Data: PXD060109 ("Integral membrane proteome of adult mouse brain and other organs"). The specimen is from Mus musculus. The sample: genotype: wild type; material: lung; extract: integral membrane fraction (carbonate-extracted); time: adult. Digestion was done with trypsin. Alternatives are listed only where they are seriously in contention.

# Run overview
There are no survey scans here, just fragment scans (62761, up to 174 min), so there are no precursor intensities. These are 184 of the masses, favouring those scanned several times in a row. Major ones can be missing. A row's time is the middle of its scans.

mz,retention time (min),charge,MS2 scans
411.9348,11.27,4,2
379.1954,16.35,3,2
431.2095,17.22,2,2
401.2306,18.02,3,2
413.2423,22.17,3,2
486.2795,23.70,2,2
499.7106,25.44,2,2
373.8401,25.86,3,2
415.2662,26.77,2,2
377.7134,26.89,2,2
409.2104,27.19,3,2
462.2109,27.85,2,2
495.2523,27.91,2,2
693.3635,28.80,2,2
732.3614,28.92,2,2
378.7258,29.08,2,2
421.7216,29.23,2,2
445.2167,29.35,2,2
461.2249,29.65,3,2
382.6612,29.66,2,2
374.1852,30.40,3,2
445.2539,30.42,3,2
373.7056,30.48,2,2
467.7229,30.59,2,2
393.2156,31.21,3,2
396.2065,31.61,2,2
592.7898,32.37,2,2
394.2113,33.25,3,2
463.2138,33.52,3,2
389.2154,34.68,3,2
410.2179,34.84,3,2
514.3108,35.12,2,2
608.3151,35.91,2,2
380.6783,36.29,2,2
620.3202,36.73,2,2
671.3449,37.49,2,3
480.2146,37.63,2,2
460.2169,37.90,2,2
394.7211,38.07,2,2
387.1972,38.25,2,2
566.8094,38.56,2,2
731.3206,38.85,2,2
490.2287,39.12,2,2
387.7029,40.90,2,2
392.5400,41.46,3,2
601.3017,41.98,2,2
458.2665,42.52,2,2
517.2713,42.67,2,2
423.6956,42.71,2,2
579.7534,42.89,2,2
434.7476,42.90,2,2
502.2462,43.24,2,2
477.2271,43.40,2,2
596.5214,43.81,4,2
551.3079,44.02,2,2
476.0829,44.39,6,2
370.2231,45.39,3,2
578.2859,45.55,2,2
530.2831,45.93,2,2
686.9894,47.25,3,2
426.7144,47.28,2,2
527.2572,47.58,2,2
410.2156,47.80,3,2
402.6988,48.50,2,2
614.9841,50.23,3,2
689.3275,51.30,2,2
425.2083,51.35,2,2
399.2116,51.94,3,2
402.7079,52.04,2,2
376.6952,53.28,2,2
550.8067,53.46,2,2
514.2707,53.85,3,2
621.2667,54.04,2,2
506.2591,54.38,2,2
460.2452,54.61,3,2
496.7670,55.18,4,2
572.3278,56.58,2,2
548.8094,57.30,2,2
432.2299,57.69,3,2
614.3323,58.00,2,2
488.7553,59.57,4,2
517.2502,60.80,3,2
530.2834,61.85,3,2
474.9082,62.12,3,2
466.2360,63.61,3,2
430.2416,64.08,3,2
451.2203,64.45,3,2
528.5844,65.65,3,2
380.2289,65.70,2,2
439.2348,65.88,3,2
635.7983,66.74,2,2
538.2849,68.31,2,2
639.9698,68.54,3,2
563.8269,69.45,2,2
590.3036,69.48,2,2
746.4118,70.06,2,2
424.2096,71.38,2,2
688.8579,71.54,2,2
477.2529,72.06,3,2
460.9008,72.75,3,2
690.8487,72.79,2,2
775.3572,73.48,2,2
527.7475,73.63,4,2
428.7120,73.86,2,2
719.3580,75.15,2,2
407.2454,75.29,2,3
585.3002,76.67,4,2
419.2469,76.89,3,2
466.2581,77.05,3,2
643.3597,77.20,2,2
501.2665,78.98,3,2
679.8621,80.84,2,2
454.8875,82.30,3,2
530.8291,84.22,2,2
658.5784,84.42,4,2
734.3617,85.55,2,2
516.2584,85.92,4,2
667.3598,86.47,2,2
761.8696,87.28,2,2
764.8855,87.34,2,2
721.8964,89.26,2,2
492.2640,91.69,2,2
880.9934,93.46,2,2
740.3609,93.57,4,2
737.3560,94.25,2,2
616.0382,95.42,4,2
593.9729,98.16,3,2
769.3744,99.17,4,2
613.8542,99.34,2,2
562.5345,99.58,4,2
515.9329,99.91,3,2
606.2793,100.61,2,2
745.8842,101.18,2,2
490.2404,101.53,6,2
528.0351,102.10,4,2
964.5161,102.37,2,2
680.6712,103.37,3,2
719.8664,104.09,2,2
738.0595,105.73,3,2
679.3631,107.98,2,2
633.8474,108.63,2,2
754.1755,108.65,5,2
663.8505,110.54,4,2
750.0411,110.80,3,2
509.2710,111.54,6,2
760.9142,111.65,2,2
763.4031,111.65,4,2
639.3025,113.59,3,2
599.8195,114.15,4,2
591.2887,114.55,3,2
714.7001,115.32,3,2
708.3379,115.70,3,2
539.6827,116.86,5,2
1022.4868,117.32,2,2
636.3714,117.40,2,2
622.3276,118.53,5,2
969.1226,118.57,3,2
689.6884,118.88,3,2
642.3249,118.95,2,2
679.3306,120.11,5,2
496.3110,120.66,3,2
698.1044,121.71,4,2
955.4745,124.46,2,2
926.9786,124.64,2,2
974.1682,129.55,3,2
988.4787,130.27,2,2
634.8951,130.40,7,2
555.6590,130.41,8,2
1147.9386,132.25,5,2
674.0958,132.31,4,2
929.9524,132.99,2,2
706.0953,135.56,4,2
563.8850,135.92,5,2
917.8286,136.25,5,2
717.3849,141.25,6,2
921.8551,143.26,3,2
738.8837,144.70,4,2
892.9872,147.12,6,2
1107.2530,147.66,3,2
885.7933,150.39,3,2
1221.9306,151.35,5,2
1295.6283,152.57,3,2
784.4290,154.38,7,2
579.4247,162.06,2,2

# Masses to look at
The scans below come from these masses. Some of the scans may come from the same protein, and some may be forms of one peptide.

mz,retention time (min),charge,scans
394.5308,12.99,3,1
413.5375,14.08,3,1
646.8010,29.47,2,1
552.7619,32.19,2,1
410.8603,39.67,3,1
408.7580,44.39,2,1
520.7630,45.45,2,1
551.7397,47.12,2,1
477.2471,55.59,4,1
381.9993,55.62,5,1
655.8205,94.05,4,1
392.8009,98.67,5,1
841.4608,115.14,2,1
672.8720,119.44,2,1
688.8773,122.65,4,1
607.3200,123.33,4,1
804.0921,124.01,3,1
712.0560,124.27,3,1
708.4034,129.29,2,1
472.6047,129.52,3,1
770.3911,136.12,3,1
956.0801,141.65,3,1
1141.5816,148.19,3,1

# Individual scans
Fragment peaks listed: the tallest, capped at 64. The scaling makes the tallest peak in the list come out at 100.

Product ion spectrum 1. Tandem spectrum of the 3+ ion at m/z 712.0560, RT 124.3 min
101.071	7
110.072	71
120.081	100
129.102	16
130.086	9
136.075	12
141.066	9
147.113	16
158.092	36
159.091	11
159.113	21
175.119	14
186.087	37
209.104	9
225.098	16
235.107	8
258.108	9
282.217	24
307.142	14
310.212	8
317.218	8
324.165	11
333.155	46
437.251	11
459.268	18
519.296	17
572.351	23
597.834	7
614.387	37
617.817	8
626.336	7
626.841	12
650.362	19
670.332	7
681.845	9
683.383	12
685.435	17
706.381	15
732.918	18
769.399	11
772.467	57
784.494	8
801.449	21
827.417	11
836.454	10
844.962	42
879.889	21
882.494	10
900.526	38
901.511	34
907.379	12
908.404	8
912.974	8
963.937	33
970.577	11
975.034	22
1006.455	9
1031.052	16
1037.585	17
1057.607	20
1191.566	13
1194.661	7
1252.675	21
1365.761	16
Sequence: NAFLSHVISQHQSLLGNIR (firm, 99%)
From: ATP synthase F(1) complex subunit alpha, mitochondrial (Atp5f1a, Q03265)
Labelled peaks: 101.071 imm Q, 110.072 imm H, 120.081 imm F, 158.092 a2, 175.119 y1, 186.087 b2, 225.098 int. SH, 324.165 int. SHV, 333.155 b3, 437.251 int. LSHV, 459.268 y4, 519.296 y9²⁺, 572.351 y5, 617.817 b11²⁺, 626.841 y11²⁺, 650.362 y17³⁺, 670.332 b6, 681.845 b12²⁺, 683.383 y12²⁺, 685.435 y6, 706.381 precursor-NH3³⁺, 732.918 y13²⁺, 769.399 b7, 772.467 y7, 801.449 y14²⁺, 836.454 y15-NH3²⁺, 844.962 y15²⁺, 900.526 y8, 901.511 y16²⁺, 975.034 y17²⁺, 1037.585 y9, 1252.675 y11, 1365.761 y12

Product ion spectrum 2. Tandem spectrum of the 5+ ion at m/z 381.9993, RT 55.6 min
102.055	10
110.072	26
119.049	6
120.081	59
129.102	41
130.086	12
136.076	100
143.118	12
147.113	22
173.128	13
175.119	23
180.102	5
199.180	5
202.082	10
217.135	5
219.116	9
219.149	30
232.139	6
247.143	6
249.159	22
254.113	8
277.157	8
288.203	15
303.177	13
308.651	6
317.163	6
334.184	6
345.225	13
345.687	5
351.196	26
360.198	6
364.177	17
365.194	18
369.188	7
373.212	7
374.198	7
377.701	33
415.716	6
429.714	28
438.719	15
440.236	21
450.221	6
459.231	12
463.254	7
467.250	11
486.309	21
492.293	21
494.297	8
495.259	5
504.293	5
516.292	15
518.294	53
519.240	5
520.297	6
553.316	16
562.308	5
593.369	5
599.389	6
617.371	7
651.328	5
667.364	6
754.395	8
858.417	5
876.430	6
Sequence: EGHGRPIELYSNLHQR (firm, 99%)
From: C-C chemokine receptor-like 2 (Ccrl2, O35457)
Labelled peaks: 102.055 a1, 110.072 imm H, 136.076 imm Y, 175.119 y1, 202.082 int. SN, 303.177 y2, 308.651 b6-H2O²⁺, 334.184 y5²⁺, 365.194 b7-H2O²⁺, 369.188 y6-NH3²⁺, 374.198 b7²⁺, 377.701 y6²⁺, 429.714 b8-H2O²⁺, 438.719 b8²⁺, 440.236 y3, 459.231 y7²⁺, 495.259 b9²⁺, 519.240 b5-H2O, 553.316 y4, 667.364 y5, 754.395 y6, 858.417 b8-H2O, 876.430 b8

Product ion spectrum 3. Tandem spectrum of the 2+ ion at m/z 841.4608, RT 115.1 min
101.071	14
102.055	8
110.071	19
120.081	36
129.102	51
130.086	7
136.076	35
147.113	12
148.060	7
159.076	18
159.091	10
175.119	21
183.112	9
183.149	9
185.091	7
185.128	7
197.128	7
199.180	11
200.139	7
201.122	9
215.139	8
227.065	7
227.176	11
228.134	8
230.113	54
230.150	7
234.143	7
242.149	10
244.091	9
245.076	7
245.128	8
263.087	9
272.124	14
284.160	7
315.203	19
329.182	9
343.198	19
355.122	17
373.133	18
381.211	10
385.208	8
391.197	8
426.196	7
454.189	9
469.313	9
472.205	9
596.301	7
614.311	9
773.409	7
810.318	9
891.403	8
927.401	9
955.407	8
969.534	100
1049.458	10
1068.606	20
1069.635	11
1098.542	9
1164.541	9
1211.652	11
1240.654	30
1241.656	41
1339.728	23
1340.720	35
Sequence: TGAIVD(cam)VPVGEELLGR (good, 90%)
From: ATP synthase F(1) complex subunit alpha, mitochondrial (Atp5f1a, Q03265)
Labelled peaks: 102.055 imm E, 159.076 b2, 175.119 y1, 230.113 b3, 242.149 int. GAI, 315.203 a4, 343.198 b4, 385.208 int. IVD(cam), 596.301 b6-H2O, 614.311 b6, 773.409 y7, 969.534 y9, 1068.606 y10, 1240.654 y11, 1241.656 y11 M+1, 1339.728 y12, 1340.720 y12 M+1

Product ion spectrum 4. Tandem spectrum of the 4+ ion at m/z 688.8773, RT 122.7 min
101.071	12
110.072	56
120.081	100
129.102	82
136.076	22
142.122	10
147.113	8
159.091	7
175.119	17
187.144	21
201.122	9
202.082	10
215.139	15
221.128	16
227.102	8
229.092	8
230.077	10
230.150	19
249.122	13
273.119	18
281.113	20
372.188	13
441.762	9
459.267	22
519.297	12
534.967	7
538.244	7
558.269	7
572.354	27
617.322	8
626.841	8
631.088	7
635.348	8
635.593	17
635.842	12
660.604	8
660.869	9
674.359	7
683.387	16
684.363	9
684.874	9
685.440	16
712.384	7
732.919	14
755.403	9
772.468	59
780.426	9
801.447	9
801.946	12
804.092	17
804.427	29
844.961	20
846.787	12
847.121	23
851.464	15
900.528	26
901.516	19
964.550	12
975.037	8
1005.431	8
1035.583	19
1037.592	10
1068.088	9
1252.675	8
Relative to scan 1, the neutral mass is about 618.33 Da heavier. The peaks in common include that scan's y9²⁺, y11, y11²⁺, y12²⁺, y13²⁺, y14²⁺, y15²⁺ and y17²⁺. Moved by the same mass: that scan's b2 to 804.427 (b7 here).
Sequence: ITKFENAFLSHVISQHQSLLGNIR (firm, 99%)
From: ATP synthase F(1) complex subunit alpha, mitochondrial (Atp5f1a, Q03265)
Labelled peaks: 101.071 imm Q, 110.072 imm H, 120.081 imm F, 175.119 y1, 187.144 a2, 201.122 int. LS, 215.139 b2, 230.150 int. TK, 441.762 y8-H2O²⁺, 459.267 y4, 519.297 y9²⁺, 572.354 y5, 626.841 y11²⁺, 635.348 y22⁴⁺, 635.593 y22⁴⁺ M+1, 635.842 y22⁴⁺ M+2, 660.604 y23⁴⁺, 683.387 y12²⁺, 685.440 y6, 732.919 y13²⁺, 772.468 y7, 801.447 y14²⁺, 801.946 y14²⁺ M+1, 804.092 y21³⁺, 804.427 b7, 844.961 y15²⁺, 846.787 y22³⁺, 847.121 y22³⁺ M+1, 900.528 y8, 975.037 y17²⁺, 1037.592 y9, 1252.675 y11

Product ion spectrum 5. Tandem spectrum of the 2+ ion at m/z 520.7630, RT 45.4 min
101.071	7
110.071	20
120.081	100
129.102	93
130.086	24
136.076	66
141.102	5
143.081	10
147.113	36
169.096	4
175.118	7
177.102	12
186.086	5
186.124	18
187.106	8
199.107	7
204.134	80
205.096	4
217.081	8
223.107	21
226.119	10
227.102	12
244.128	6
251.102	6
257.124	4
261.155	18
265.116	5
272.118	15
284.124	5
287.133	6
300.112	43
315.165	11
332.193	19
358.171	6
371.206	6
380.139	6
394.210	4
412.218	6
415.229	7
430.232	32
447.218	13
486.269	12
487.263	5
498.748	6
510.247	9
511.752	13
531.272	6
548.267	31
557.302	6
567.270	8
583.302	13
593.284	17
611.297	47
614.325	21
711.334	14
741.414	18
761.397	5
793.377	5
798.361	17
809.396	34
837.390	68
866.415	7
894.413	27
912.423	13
Sequence: C(pyrocam)RPLTPEGK (fair, 75%)
From: NPC intracellular cholesterol transporter 1 (Npc1, O35604), if the peptide is right
Labelled peaks: 129.102 y1-H2O, 130.086 y1-NH3, 147.113 y1, 186.124 y2-H2O, 187.106 y2-NH3, 199.107 int. TP, 204.134 y2, 227.102 int. PE, 272.118 a2, 284.124 int. PEG, 300.112 b2, 315.165 y3-H2O, 371.206 y7²⁺, 380.139 b3-NH3, 412.218 y4-H2O, 430.232 y4, 510.247 b4, 511.752 precursor-H2O²⁺, 531.272 y5, 583.302 a5, 593.284 b5-H2O, 611.297 b5, 741.414 y7, 809.396 a7, 837.390 b7, 866.415 a8, 894.413 b8

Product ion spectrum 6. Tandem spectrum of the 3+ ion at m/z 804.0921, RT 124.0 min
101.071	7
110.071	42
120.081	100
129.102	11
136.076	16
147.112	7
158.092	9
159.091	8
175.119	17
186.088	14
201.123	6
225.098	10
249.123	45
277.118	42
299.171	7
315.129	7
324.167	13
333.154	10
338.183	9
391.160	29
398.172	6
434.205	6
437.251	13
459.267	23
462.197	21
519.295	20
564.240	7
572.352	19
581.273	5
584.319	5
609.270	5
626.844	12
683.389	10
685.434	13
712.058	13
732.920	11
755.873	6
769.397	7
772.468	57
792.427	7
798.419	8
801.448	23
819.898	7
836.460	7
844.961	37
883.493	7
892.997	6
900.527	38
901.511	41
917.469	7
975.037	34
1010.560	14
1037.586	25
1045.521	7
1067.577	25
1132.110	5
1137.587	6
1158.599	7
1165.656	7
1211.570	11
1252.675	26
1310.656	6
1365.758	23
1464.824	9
Compared with scan 1, the neutral mass is about 276.11 Da heavier. The peaks in common include that scan's y11²⁺, y12, y12²⁺, y13²⁺, y14²⁺, y15²⁺, y16²⁺ and y17²⁺. Moved by the same mass, divided by the ion's charge: scan 1's b2 to 462.197 (b4 here), b3 to 609.270 (b5 here), b7 to 1045.521 (b9 here), b11²⁺ to 755.873 (b13²⁺ here), b12²⁺ to 819.898 (b14²⁺ here).
Sequence: FENAFLSHVISQHQSLLGNIR (firm, 99%)
From: ATP synthase F(1) complex subunit alpha, mitochondrial (Atp5f1a, Q03265)
Labelled peaks: 101.071 imm Q, 110.071 imm H, 120.081 imm F, 158.092 y1-NH3, 175.119 y1, 186.088 int. NA, 201.123 int. LS, 225.098 int. SH, 249.123 a2, 277.118 b2, 315.129 int. ENA, 324.167 int. SHV, 333.154 int. NAF, 338.183 int. LSH, 391.160 b3, 434.205 a4, 437.251 int. LSHV, 459.267 y4, 462.197 b4, 519.295 y9²⁺, 572.352 y5, 581.273 a5, 609.270 b5, 626.844 y11²⁺, 683.389 y12²⁺, 685.434 y6, 712.058 y19³⁺, 732.920 y13²⁺, 755.873 b13²⁺, 772.468 y7, 798.419 precursor-NH3³⁺, 801.448 y14²⁺, 819.898 b14²⁺, 836.460 y15-NH3²⁺, 844.961 y15²⁺, 883.493 y8-NH3, 892.997 y16-NH3²⁺, 900.527 y8, 901.511 y16²⁺, 975.037 y17²⁺, 1010.560 y18²⁺, 1037.586 y9, 1045.521 b9, 1067.577 y19²⁺, 1132.110 y20²⁺, 1158.599 b10, 1165.656 y10, 1252.675 y11, 1365.758 y12, 1464.824 y13

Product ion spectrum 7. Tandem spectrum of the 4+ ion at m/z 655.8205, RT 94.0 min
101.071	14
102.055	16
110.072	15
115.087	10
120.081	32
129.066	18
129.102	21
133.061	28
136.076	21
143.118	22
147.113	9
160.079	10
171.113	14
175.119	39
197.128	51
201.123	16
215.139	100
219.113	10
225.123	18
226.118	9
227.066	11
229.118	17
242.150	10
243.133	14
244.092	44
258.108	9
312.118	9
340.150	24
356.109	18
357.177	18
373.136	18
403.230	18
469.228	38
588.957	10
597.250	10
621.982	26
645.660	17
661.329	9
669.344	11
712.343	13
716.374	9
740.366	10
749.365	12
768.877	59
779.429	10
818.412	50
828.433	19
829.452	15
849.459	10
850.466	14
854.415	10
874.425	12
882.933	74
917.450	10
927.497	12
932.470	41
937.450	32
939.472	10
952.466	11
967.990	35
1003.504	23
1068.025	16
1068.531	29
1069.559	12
Sequence: EIDQEAAVEVSQLRDPQH(cam)DLDR (tentative, 60%) or EIDQEAAVEVSQLRDPQHD(cam)LDR (speculative, 15%)
From: Cytochrome b-c1 complex subunit Rieske, mitochondrial (Uqcrfs1, Q9CR68), if the peptide is right
Labelled peaks (top candidate): 101.071 imm Q, 102.055 a1, 110.072 imm H, 143.118 int. AV-CO, 171.113 int. AV, 175.119 y1, 201.123 int. ID-CO, 215.139 a2, 225.123 b2-H2O, 226.118 int. PQ, 229.118 int. ID, 242.150 int. QL, 243.133 b2, 244.092 int. DQ, 258.108 int. QE, 340.150 b3-H2O, 357.177 int. IDQ, 373.136 int. DQE, 403.230 y3, 469.228 y7²⁺, 588.957 y14³⁺, 597.250 b5-H2O, 621.982 y15³⁺, 645.660 y16³⁺, 661.329 y10²⁺, 669.344 y17³⁺, 712.343 y5, 768.877 y12²⁺, 818.412 y13²⁺, 874.425 y14-NH3²⁺, 882.933 y14²⁺, 932.470 y15²⁺, 937.450 y7, 967.990 y16²⁺, 1003.504 y17²⁺, 1068.025 y18²⁺, 1068.531 y18²⁺ M+1

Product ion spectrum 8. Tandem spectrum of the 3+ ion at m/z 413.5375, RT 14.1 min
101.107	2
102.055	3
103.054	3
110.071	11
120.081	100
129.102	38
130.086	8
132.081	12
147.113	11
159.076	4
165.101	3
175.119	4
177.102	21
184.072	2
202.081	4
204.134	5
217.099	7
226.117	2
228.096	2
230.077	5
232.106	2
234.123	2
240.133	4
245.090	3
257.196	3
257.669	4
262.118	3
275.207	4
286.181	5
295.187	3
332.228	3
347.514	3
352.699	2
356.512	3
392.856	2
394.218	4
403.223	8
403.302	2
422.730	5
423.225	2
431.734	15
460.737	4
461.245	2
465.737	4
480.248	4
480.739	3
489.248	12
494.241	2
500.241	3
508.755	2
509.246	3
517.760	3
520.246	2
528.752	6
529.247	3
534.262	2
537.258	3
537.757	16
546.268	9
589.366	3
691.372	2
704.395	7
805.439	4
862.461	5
Sequence: FNDGTDE(cam)KKK (tentative, 60%) or FNDGTDEK(cam)KK (speculative, 15%)
From: ATP synthase F(1) complex subunit alpha, mitochondrial (Atp5f1a, Q03265), if the peptide is right
Labelled peaks (top candidate): 101.107 imm K, 120.081 imm F, 129.102 y1-H2O, 130.086 y1-NH3, 147.113 y1, 159.076 int. GT, 202.081 int. ND-CO, 230.077 int. ND, 234.123 a2, 245.090 b2-NH3, 257.196 y2-H2O, 262.118 b2, 275.207 y2, 286.181 y4-H2O²⁺, 295.187 y4²⁺, 352.699 y5²⁺, 394.218 y6-H2O²⁺, 403.223 y6²⁺, 403.302 y3, 422.730 y7-H2O²⁺, 423.225 y7-NH3²⁺, 431.734 y7²⁺, 480.739 y8-NH3²⁺, 489.248 y8²⁺, 537.258 y9-H2O²⁺, 546.268 y9²⁺, 589.366 y4, 704.395 y5, 805.439 y6, 862.461 y7

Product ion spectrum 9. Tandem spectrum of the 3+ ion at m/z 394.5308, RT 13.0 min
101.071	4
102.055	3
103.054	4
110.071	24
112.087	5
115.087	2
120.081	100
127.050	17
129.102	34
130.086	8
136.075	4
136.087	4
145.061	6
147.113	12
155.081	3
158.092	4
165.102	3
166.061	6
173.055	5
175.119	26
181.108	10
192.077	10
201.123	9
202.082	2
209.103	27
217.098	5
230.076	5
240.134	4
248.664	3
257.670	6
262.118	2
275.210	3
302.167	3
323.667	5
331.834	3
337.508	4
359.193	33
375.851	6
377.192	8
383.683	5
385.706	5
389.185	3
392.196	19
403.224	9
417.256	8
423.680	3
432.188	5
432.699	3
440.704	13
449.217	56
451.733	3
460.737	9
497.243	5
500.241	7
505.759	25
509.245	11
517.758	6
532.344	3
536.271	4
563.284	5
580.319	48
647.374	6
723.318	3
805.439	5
Sequence: FNDGTDEKKK (firm, 99%)
From: ATP synthase F(1) complex subunit alpha, mitochondrial (Atp5f1a, Q03265)
Labelled peaks: 102.055 imm E, 120.081 imm F, 129.102 y1-H2O, 130.086 y1-NH3, 147.113 y1, 257.670 y4-H2O²⁺, 262.118 b2, 275.210 y2, 403.224 y7²⁺, 451.733 y8-H2O²⁺, 460.737 y8²⁺, 517.758 y9²⁺, 532.344 y4, 647.374 y5, 805.439 y7

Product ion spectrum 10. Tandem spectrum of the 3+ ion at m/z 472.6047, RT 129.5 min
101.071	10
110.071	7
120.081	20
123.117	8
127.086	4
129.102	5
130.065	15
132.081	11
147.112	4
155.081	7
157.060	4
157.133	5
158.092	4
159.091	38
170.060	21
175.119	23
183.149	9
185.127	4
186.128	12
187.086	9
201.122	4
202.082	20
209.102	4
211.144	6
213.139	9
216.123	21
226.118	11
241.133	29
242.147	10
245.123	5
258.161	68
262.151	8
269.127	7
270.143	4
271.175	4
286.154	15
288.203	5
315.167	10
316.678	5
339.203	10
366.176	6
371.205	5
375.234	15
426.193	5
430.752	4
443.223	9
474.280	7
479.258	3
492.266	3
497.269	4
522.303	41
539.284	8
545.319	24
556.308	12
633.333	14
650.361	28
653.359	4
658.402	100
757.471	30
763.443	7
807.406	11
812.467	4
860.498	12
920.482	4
Sequence: SNLQLPLQFLSR (firm, 99%)
From: NPC intracellular cholesterol transporter 1 (Npc1, O35604)
Labelled peaks: 101.071 imm Q, 120.081 imm F, 158.092 y1-NH3, 175.119 y1, 202.082 b2, 245.123 y2-NH3, 262.151 y2, 315.167 b3, 316.678 y5-H2O²⁺, 339.203 int. QLP, 375.234 y3, 426.193 b4-NH3, 430.752 y7²⁺, 443.223 b4, 522.303 y4, 539.284 b5-NH3, 556.308 b5, 633.333 y5-NH3, 650.361 y5, 653.359 b6, 763.443 y6, 860.498 y7

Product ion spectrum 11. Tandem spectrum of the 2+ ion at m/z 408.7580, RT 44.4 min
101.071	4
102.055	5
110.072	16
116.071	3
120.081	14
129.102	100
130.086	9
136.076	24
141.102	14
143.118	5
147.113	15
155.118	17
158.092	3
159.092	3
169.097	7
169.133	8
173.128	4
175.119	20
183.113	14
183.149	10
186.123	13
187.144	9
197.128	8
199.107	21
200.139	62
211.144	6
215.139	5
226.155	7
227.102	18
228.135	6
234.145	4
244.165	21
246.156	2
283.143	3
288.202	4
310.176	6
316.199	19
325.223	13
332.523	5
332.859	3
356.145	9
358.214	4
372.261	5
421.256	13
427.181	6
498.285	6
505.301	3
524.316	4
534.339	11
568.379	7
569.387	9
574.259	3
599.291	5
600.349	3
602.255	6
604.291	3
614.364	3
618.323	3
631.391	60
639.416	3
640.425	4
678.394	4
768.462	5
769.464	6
Sequence: GKPLFVR (tentative, 50%)
From: Cytochrome b-c1 complex subunit Rieske, mitochondrial (Uqcrfs1, Q9CR68), if the peptide is right
Labelled peaks: 120.081 imm F, 158.092 y1-NH3, 169.097 b2-NH3, 175.119 y1, 186.123 b2, 316.199 y5²⁺, 358.214 int. PLF, 421.256 y3, 534.339 y4, 614.364 y5-NH3, 631.391 y5

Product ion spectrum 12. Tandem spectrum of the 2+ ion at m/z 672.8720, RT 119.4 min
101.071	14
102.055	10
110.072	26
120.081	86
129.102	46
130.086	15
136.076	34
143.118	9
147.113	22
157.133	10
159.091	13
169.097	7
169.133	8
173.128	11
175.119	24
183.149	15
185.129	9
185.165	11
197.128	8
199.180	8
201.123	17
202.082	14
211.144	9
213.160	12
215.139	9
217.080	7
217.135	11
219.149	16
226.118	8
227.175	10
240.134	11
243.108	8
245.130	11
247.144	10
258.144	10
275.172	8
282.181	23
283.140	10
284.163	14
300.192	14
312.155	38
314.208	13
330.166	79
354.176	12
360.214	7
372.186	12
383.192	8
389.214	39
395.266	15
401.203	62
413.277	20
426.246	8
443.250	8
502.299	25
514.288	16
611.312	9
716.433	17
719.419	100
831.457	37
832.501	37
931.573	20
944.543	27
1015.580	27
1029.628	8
Sequence: (fo)-TSIAIDTIINQK (good, 85%)
From: ATP synthase F(1) complex subunit alpha, mitochondrial (Atp5f1a, Q03265)
Labelled peaks: 101.071 imm Q, 102.055 a1, 129.102 y1-H2O, 130.086 y1-NH3, 147.113 y1, 217.080 b2, 258.144 y2-NH3, 275.172 y2, 312.155 b3-H2O, 330.166 b3, 372.186 y3-NH3, 383.192 b4-H2O, 389.214 y3, 401.203 b4, 443.250 int. IDTI, 502.299 y4, 514.288 b5, 716.433 y6, 831.457 y7, 944.543 y8, 1015.580 y9

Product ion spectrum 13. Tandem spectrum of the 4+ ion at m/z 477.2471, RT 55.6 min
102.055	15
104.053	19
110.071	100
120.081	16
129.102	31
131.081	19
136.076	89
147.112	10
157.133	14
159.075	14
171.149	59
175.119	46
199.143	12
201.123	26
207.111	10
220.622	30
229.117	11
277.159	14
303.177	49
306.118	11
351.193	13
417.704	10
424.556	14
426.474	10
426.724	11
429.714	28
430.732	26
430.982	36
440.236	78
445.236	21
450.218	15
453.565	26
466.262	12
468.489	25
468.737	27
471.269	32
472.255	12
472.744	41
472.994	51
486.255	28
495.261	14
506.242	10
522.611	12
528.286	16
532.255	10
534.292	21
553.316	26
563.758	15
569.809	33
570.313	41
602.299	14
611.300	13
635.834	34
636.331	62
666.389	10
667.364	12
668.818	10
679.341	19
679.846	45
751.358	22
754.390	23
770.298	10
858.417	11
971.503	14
The same neutral mass as scan 2, at another charge and at about the same time. Shared peaks include scan 2's b9²⁺, y1, y2, y3, y4, y5 and y6.
Sequence: EGHGRPIELYSNLHQR (firm, 99%)
From: C-C chemokine receptor-like 2 (Ccrl2, O35457)
Labelled peaks: 102.055 a1, 110.071 imm H, 136.076 imm Y, 159.075 a2, 175.119 y1, 220.622 y3²⁺, 303.177 y2, 306.118 b3-H2O, 429.714 b8-H2O²⁺, 430.732 y14⁴⁺, 430.982 y14⁴⁺ M+1, 440.236 y3, 472.744 precursor-H2O⁴⁺, 472.994 precursor-NH3⁴⁺, 486.255 b9-H2O²⁺, 495.261 b9²⁺, 528.286 y13³⁺, 553.316 y4, 611.300 b11-H2O²⁺, 667.364 y5, 668.818 b12-NH3²⁺, 754.390 y6, 858.417 b8-H2O, 971.503 b9-H2O

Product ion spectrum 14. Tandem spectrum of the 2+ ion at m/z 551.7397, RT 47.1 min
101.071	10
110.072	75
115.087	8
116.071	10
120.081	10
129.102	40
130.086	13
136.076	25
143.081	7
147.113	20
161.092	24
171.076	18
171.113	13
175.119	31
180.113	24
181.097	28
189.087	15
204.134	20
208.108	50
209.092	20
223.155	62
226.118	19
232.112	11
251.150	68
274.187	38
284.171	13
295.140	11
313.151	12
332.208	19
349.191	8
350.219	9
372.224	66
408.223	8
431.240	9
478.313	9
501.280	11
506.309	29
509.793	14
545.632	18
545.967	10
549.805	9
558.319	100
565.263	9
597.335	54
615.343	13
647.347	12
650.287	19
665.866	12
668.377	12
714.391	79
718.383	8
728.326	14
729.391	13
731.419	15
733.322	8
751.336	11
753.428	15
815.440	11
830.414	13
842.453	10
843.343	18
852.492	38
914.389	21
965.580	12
Sequence: TSADYTDAMK (good, 90%)
From: NPC intracellular cholesterol transporter 1 (Npc1, O35604)
Labelled peaks: 129.102 y1-H2O, 130.086 y1-NH3, 136.076 imm Y, 147.113 y1, 161.092 a2, 171.076 b2-H2O, 189.087 b2, 349.191 y3, 565.263 y5, 728.326 y6, 914.389 y8
Looks chimeric with: HLVGVPQPAGK (2+, m/z 551.82): 204.134 y2, 251.150 b2, 350.219 b3, 372.224 y4, 506.309 b5, 597.335 y6, 731.419 b7, 852.492 y9, 965.580 y10

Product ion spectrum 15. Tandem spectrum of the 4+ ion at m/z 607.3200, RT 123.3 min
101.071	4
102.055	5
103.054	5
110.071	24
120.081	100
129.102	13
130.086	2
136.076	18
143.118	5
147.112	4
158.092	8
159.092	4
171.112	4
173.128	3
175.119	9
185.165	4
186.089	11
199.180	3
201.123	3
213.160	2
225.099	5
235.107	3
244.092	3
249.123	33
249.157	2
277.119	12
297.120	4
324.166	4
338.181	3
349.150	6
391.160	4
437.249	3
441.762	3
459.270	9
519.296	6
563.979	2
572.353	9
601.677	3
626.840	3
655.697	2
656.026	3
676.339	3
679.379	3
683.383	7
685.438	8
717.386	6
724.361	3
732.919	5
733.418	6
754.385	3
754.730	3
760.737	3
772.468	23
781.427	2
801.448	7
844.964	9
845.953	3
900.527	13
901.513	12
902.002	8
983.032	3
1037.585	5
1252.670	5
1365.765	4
Sequence: unidentified

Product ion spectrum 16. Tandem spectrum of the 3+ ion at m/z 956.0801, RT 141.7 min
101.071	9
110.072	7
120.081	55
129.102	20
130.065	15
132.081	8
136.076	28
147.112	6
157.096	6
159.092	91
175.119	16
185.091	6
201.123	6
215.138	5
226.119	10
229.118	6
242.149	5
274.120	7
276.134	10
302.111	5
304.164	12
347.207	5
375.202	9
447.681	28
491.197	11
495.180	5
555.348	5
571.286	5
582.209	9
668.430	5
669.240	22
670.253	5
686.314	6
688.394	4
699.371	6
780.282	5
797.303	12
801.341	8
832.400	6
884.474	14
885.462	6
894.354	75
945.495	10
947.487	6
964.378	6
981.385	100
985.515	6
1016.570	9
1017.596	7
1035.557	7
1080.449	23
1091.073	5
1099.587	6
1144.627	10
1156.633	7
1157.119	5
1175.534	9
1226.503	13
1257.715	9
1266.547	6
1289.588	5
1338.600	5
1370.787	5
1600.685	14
Sequence: VGFAPSSWIDDYFDWVSPQSSC(cam)C(cam)R (firm, 99%)
From: NPC intracellular cholesterol transporter 1 (Npc1, O35604)
Labelled peaks: 101.071 imm Q, 120.081 imm F, 129.102 a2, 136.076 imm Y, 157.096 b2, 159.092 imm W, 175.119 y1, 185.091 int. PS, 201.123 int. ID-CO, 226.119 int. PQ, 229.118 int. ID, 274.120 int. SW, 276.134 int. GFA, 302.111 int. DW, 304.164 b3, 347.207 a4, 375.202 b4, 447.681 y7²⁺, 491.197 y8²⁺, 495.180 y3, 571.286 int. PSSWI, 582.209 y4, 669.240 y5, 686.314 int. PSSWID, 780.282 y6-NH3, 797.303 y6, 832.400 b8, 894.354 y7, 981.385 y8, 1080.449 y9, 1175.534 b11, 1266.547 y10, 1338.600 b12, 1600.685 b14
Looks chimeric with: KLEALLQGGEVEEVILQAEKELSLAR (3+, m/z 955.87): 555.348 b5, 668.430 b6, 688.394 y6, 1016.570 y9, 1144.627 y10, 1257.715 y11

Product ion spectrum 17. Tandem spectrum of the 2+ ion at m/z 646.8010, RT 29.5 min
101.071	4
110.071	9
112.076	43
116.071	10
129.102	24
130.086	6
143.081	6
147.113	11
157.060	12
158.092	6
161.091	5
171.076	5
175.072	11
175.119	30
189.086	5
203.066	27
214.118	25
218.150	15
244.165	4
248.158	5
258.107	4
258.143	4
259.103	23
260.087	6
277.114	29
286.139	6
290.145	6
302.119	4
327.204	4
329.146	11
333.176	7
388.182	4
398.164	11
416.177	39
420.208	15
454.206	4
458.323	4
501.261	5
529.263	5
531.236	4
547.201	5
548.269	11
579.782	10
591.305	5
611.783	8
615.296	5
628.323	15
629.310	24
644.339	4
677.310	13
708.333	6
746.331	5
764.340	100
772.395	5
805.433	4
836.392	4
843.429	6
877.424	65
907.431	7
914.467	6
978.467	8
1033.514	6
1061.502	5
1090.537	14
Sequence: SDGK(fo)ISEQSDAK (good, 90%)
From: ATP synthase F(1) complex subunit alpha, mitochondrial (Atp5f1a, Q03265)
Labelled peaks: 101.071 imm Q, 129.102 y1-H2O, 130.086 y1-NH3, 147.113 y1, 175.072 a2, 203.066 b2, 214.118 int. GK(fo), 218.150 y2, 258.107 int. EQ, 260.087 b3, 327.204 int. GK(fo)I, 329.146 int. DGK(fo), 333.176 y3, 388.182 a4, 398.164 b4-H2O, 416.177 b4, 420.208 y4, 529.263 b5, 531.236 y5-NH3, 548.269 y5, 677.310 y6, 746.331 y7-H2O, 764.340 y7, 877.424 y8, 1033.514 y9, 1090.537 y10

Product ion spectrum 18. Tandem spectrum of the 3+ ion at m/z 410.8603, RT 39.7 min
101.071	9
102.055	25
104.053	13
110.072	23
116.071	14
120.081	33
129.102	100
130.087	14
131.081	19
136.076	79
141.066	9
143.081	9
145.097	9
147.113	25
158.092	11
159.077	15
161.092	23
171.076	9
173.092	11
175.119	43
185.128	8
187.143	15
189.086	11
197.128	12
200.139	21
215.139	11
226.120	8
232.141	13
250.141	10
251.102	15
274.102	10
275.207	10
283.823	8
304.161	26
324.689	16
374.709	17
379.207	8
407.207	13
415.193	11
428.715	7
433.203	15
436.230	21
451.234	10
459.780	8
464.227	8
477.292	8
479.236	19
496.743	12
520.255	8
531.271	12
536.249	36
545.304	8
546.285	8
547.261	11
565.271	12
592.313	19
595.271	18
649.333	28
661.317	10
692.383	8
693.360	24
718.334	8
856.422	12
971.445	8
Relative to scan 14, the neutral mass is about 128.09 Da heavier. Shared peaks include that scan's b2 and y1. Moved by the same mass: scan 14's y3 to 477.292 (y4 here), y5 to 693.360 (y6 here), y6 to 856.422 (y7 here).
Sequence: TSADYTDAMKK (firm, 99%)
From: NPC intracellular cholesterol transporter 1 (Npc1, O35604)
Labelled peaks: 104.053 imm M, 129.102 y1-H2O, 130.087 y1-NH3, 136.076 imm Y, 147.113 y1, 161.092 a2, 171.076 b2-H2O, 189.086 b2, 274.102 int. SAD, 275.207 y2, 428.715 y7²⁺, 477.292 y4, 565.271 y10²⁺, 592.313 y5, 693.360 y6, 856.422 y7, 971.445 y8

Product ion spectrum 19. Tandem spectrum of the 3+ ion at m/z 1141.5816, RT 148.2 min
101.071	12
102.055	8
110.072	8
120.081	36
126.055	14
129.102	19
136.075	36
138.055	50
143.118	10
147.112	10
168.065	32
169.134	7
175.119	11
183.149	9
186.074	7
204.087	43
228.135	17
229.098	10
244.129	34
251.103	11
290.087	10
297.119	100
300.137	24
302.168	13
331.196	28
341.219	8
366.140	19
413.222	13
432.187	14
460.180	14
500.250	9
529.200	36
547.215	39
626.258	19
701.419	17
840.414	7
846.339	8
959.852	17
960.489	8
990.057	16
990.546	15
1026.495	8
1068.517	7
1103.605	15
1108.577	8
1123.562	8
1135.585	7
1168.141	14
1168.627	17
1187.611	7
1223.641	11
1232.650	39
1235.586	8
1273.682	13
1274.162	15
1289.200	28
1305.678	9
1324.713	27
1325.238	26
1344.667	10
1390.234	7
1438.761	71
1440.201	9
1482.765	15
Sequence: (pyro)-QGQYSPMAIEEQVAVIYAGVRGYLDKLEPSK (good, 90%)
From: ATP synthase F(1) complex subunit alpha, mitochondrial (Atp5f1a, Q03265)
Labelled peaks: 101.071 imm Q, 102.055 imm E, 129.102 y1-H2O, 136.075 imm Y, 147.112 y1, 228.135 int. QV, 229.098 int. PM, 244.129 int. DK, 251.103 int. YS, 297.119 b3, 300.137 int. PMA, 331.196 y3, 413.222 int. PMAI, 432.187 a4, 460.180 b4, 529.200 b5-H2O, 547.215 b5, 626.258 b6-H2O, 701.419 y6, 846.339 b8, 990.057 y18²⁺, 1103.605 y20²⁺, 1135.585 precursor-H2O³⁺, 1168.141 y21²⁺, 1223.641 y22-H2O²⁺, 1232.650 y22²⁺, 1289.200 y23²⁺, 1324.713 y24²⁺, 1390.234 y25²⁺, 1438.761 y26²⁺

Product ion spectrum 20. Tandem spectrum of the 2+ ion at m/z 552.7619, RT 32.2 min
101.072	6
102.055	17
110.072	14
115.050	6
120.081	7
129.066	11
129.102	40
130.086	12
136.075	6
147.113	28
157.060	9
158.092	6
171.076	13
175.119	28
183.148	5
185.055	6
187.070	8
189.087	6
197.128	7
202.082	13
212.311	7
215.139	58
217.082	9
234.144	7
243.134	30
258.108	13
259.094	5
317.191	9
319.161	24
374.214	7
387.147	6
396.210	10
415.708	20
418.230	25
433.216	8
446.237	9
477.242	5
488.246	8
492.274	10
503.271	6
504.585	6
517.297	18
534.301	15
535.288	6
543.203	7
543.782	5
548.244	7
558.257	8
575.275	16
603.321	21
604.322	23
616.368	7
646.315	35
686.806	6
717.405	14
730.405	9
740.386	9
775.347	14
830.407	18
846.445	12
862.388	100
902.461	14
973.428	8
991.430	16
Sequence: LESEAEEAAR (firm, 99%)
From: Transient receptor potential cation channel subfamily M member 4 (Trpm4, Q7TN37)
Labelled peaks: 102.055 imm E, 158.092 y1-NH3, 175.119 y1, 215.139 a2, 243.134 b2, 317.191 y3, 446.237 y4, 558.257 y5-NH3, 575.275 y5, 646.315 y6, 775.347 y7, 862.388 y8, 973.428 y9-H2O, 991.430 y9
Looks chimeric with: AGEEITQAQR (2+, m/z 551.78): 129.066 b2, 258.108 b3, 374.214 y3, 387.147 b4, 603.321 y5

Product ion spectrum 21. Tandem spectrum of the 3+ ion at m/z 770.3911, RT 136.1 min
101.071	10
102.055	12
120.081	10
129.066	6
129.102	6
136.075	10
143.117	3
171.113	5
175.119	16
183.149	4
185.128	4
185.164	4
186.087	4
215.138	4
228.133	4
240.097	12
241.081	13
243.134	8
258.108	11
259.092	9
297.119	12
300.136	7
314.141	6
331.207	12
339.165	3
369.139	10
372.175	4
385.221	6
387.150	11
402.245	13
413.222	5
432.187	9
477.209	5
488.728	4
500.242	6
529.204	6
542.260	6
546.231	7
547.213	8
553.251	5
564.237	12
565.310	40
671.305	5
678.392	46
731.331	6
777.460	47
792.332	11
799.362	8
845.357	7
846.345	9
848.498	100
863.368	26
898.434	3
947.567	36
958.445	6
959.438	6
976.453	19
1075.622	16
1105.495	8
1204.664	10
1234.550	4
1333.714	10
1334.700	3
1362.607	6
Sequence: QGQYSPMAIEEQVAVIYAGVR (firm, 99%)
From: ATP synthase F(1) complex subunit alpha, mitochondrial (Atp5f1a, Q03265)
Labelled peaks: 101.071 a1, 102.055 imm E, 129.066 int. AG, 136.075 imm Y, 143.117 int. VA-CO, 171.113 int. VA, 175.119 y1, 185.128 int. AI, 186.087 b2, 215.138 int. IE-CO, 228.133 int. QV, 240.097 int. EQ-H2O, 241.081 int. EE-H2O, 243.134 int. IE, 258.108 int. EQ, 259.092 int. EE, 297.119 b3-NH3, 300.136 int. PMA, 314.141 b3, 331.207 y3, 369.139 int. EEQ-H2O, 372.175 int. IEE, 385.221 y4-NH3, 387.150 int. EEQ, 402.245 y4, 413.222 int. PMAI, 477.209 b4, 542.260 int. PMAIE, 546.231 b5-H2O, 547.213 b5-NH3, 564.237 b5, 565.310 y5, 671.305 int. PMAIEE, 678.392 y6, 777.460 y7, 792.332 b7, 845.357 b8-H2O, 846.345 b8-NH3, 848.498 y8, 863.368 b8, 947.567 y9, 958.445 b9-H2O, 976.453 b9, 1075.622 y10, 1105.495 b10, 1204.664 y11, 1333.714 y12, 1362.607 b12

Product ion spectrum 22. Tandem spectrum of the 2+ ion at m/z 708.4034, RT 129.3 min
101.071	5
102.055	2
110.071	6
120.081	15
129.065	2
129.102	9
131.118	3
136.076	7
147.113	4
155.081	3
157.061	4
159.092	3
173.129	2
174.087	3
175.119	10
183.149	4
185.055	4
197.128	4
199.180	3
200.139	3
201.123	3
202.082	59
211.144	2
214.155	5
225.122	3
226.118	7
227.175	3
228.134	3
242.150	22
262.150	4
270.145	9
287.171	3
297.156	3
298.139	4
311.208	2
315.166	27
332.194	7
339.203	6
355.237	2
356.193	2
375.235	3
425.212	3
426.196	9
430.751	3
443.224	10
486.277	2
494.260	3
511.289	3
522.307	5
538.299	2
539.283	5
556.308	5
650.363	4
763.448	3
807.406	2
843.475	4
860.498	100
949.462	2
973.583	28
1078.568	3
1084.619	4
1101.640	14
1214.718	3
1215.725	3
Same neutral mass as scan 10, in a different charge state and at about the same time. Shared peaks include scan 10's y1, y2, y3, y4, y5, y6, y7 and y7²⁺.
Sequence: SNLQLPLQFLSR (firm, 99%)
From: NPC intracellular cholesterol transporter 1 (Npc1, O35604)
Labelled peaks: 101.071 imm Q, 120.081 imm F, 173.129 int. LS-CO, 174.087 a2, 175.119 y1, 183.149 int. LP-CO, 185.055 b2-NH3, 200.139 int. NL-CO, 201.123 int. LS, 202.082 b2, 211.144 int. LP, 214.155 int. LQ-CO, 228.134 int. NL, 242.150 int. LQ, 262.150 y2, 287.171 a3, 297.156 b3-H2O, 298.139 b3-NH3, 315.166 b3, 339.203 int. QLP, 356.193 int. NLQ, 375.235 y3, 425.212 b4-H2O, 426.196 b4-NH3, 430.751 y7²⁺, 443.224 b4, 522.307 y4, 538.299 b5-H2O, 539.283 b5-NH3, 556.308 b5, 650.363 y5, 763.448 y6, 843.475 y7-NH3, 860.498 y7, 973.583 y8, 1084.619 y9-NH3, 1101.640 y9, 1214.718 y10, 1215.725 y10 M+1

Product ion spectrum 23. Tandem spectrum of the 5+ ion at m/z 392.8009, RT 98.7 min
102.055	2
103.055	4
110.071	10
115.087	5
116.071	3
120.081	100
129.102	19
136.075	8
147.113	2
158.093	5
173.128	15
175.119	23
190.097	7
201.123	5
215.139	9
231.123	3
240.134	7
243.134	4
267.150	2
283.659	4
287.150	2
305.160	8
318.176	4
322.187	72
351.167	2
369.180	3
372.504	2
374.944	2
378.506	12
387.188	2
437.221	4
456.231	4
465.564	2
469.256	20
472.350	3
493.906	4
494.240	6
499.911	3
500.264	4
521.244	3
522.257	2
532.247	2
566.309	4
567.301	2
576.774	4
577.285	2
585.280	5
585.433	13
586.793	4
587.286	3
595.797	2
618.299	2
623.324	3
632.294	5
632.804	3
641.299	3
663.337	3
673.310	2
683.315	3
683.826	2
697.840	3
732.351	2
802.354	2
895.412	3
Sequence: LEKEYFDKHFGPFFR (firm, 99%)
From: NPC intracellular cholesterol transporter 1 (Npc1, O35604)
Labelled peaks: 102.055 imm E, 110.071 imm H, 120.081 imm F, 136.075 imm Y, 158.093 y1-NH3, 175.119 y1, 215.139 a2, 243.134 b2, 283.659 y4²⁺, 305.160 y2-NH3, 322.187 y2, 369.180 int. EKE-H2O, 387.188 int. EKE, 465.564 b11³⁺, 469.256 y3, 566.309 y4, 586.793 b9-H2O²⁺, 587.286 b9-NH3²⁺, 595.797 b9²⁺, 623.324 y5, 663.337 b5, 697.840 b11²⁺

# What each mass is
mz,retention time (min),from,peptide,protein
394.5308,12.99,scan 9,FNDGTDEKKK,Atp5f1a
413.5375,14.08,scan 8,FNDGTDE(cam)KKK (uncertain),"Atp5f1a, if the peptide is right"
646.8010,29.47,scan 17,SDGK(fo)ISEQSDAK,Atp5f1a
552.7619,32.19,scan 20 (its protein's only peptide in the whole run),LESEAEEAAR,Trpm4 (rests on one peptide)
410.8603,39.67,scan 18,TSADYTDAMKK,Npc1
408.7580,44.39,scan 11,GKPLFVR (uncertain),"Uqcrfs1, if the peptide is right"
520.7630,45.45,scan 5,C(pyrocam)RPLTPEGK (uncertain),"Npc1, if the peptide is right"
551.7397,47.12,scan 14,TSADYTDAMK,Npc1
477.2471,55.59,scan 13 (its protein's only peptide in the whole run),EGHGRPIELYSNLHQR,Ccrl2 (rests on one peptide)
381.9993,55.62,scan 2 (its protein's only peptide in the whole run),EGHGRPIELYSNLHQR,Ccrl2 (rests on one peptide)
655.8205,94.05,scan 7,EIDQEAAVEVSQLRDPQH(cam)DLDR (uncertain),"Uqcrfs1, if the peptide is right"
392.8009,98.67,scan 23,LEKEYFDKHFGPFFR,Npc1
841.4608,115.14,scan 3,TGAIVD(cam)VPVGEELLGR,Atp5f1a
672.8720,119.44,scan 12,(fo)-TSIAIDTIINQK,Atp5f1a
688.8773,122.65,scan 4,ITKFENAFLSHVISQHQSLLGNIR,Atp5f1a
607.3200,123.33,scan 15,unassigned,-
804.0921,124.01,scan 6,FENAFLSHVISQHQSLLGNIR,Atp5f1a
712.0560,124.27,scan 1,NAFLSHVISQHQSLLGNIR,Atp5f1a
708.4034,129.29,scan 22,SNLQLPLQFLSR,Npc1
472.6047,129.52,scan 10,SNLQLPLQFLSR,Npc1
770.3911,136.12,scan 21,QGQYSPMAIEEQVAVIYAGVR,Atp5f1a
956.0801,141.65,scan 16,VGFAPSSWIDDYFDWVSPQSSC(cam)C(cam)R,Npc1
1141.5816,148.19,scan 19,(pyro)-QGQYSPMAIEEQVAVIYAGVRGYLDKLEPSK,Atp5f1a

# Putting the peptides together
- Scans 1, 3, 4, 6, 9, 12, 17, 19 and 21: 9 peptides of ATP synthase F(1) complex subunit alpha, mitochondrial (Atp5f1a, Q03265). These scans cover residues 134-149, 219-230, 232-241 and 473-539 of its 553 residues. Scan 8 may belong here too.
- Scans 10, 14, 16, 18, 22 and 23: 5 peptides of NPC intracellular cholesterol transporter 1 (Npc1, O35604). These scans cover residues 85-96, 390-404, 935-958 and 1046-1056 of its 1277 residues. Scan 5 may belong here too.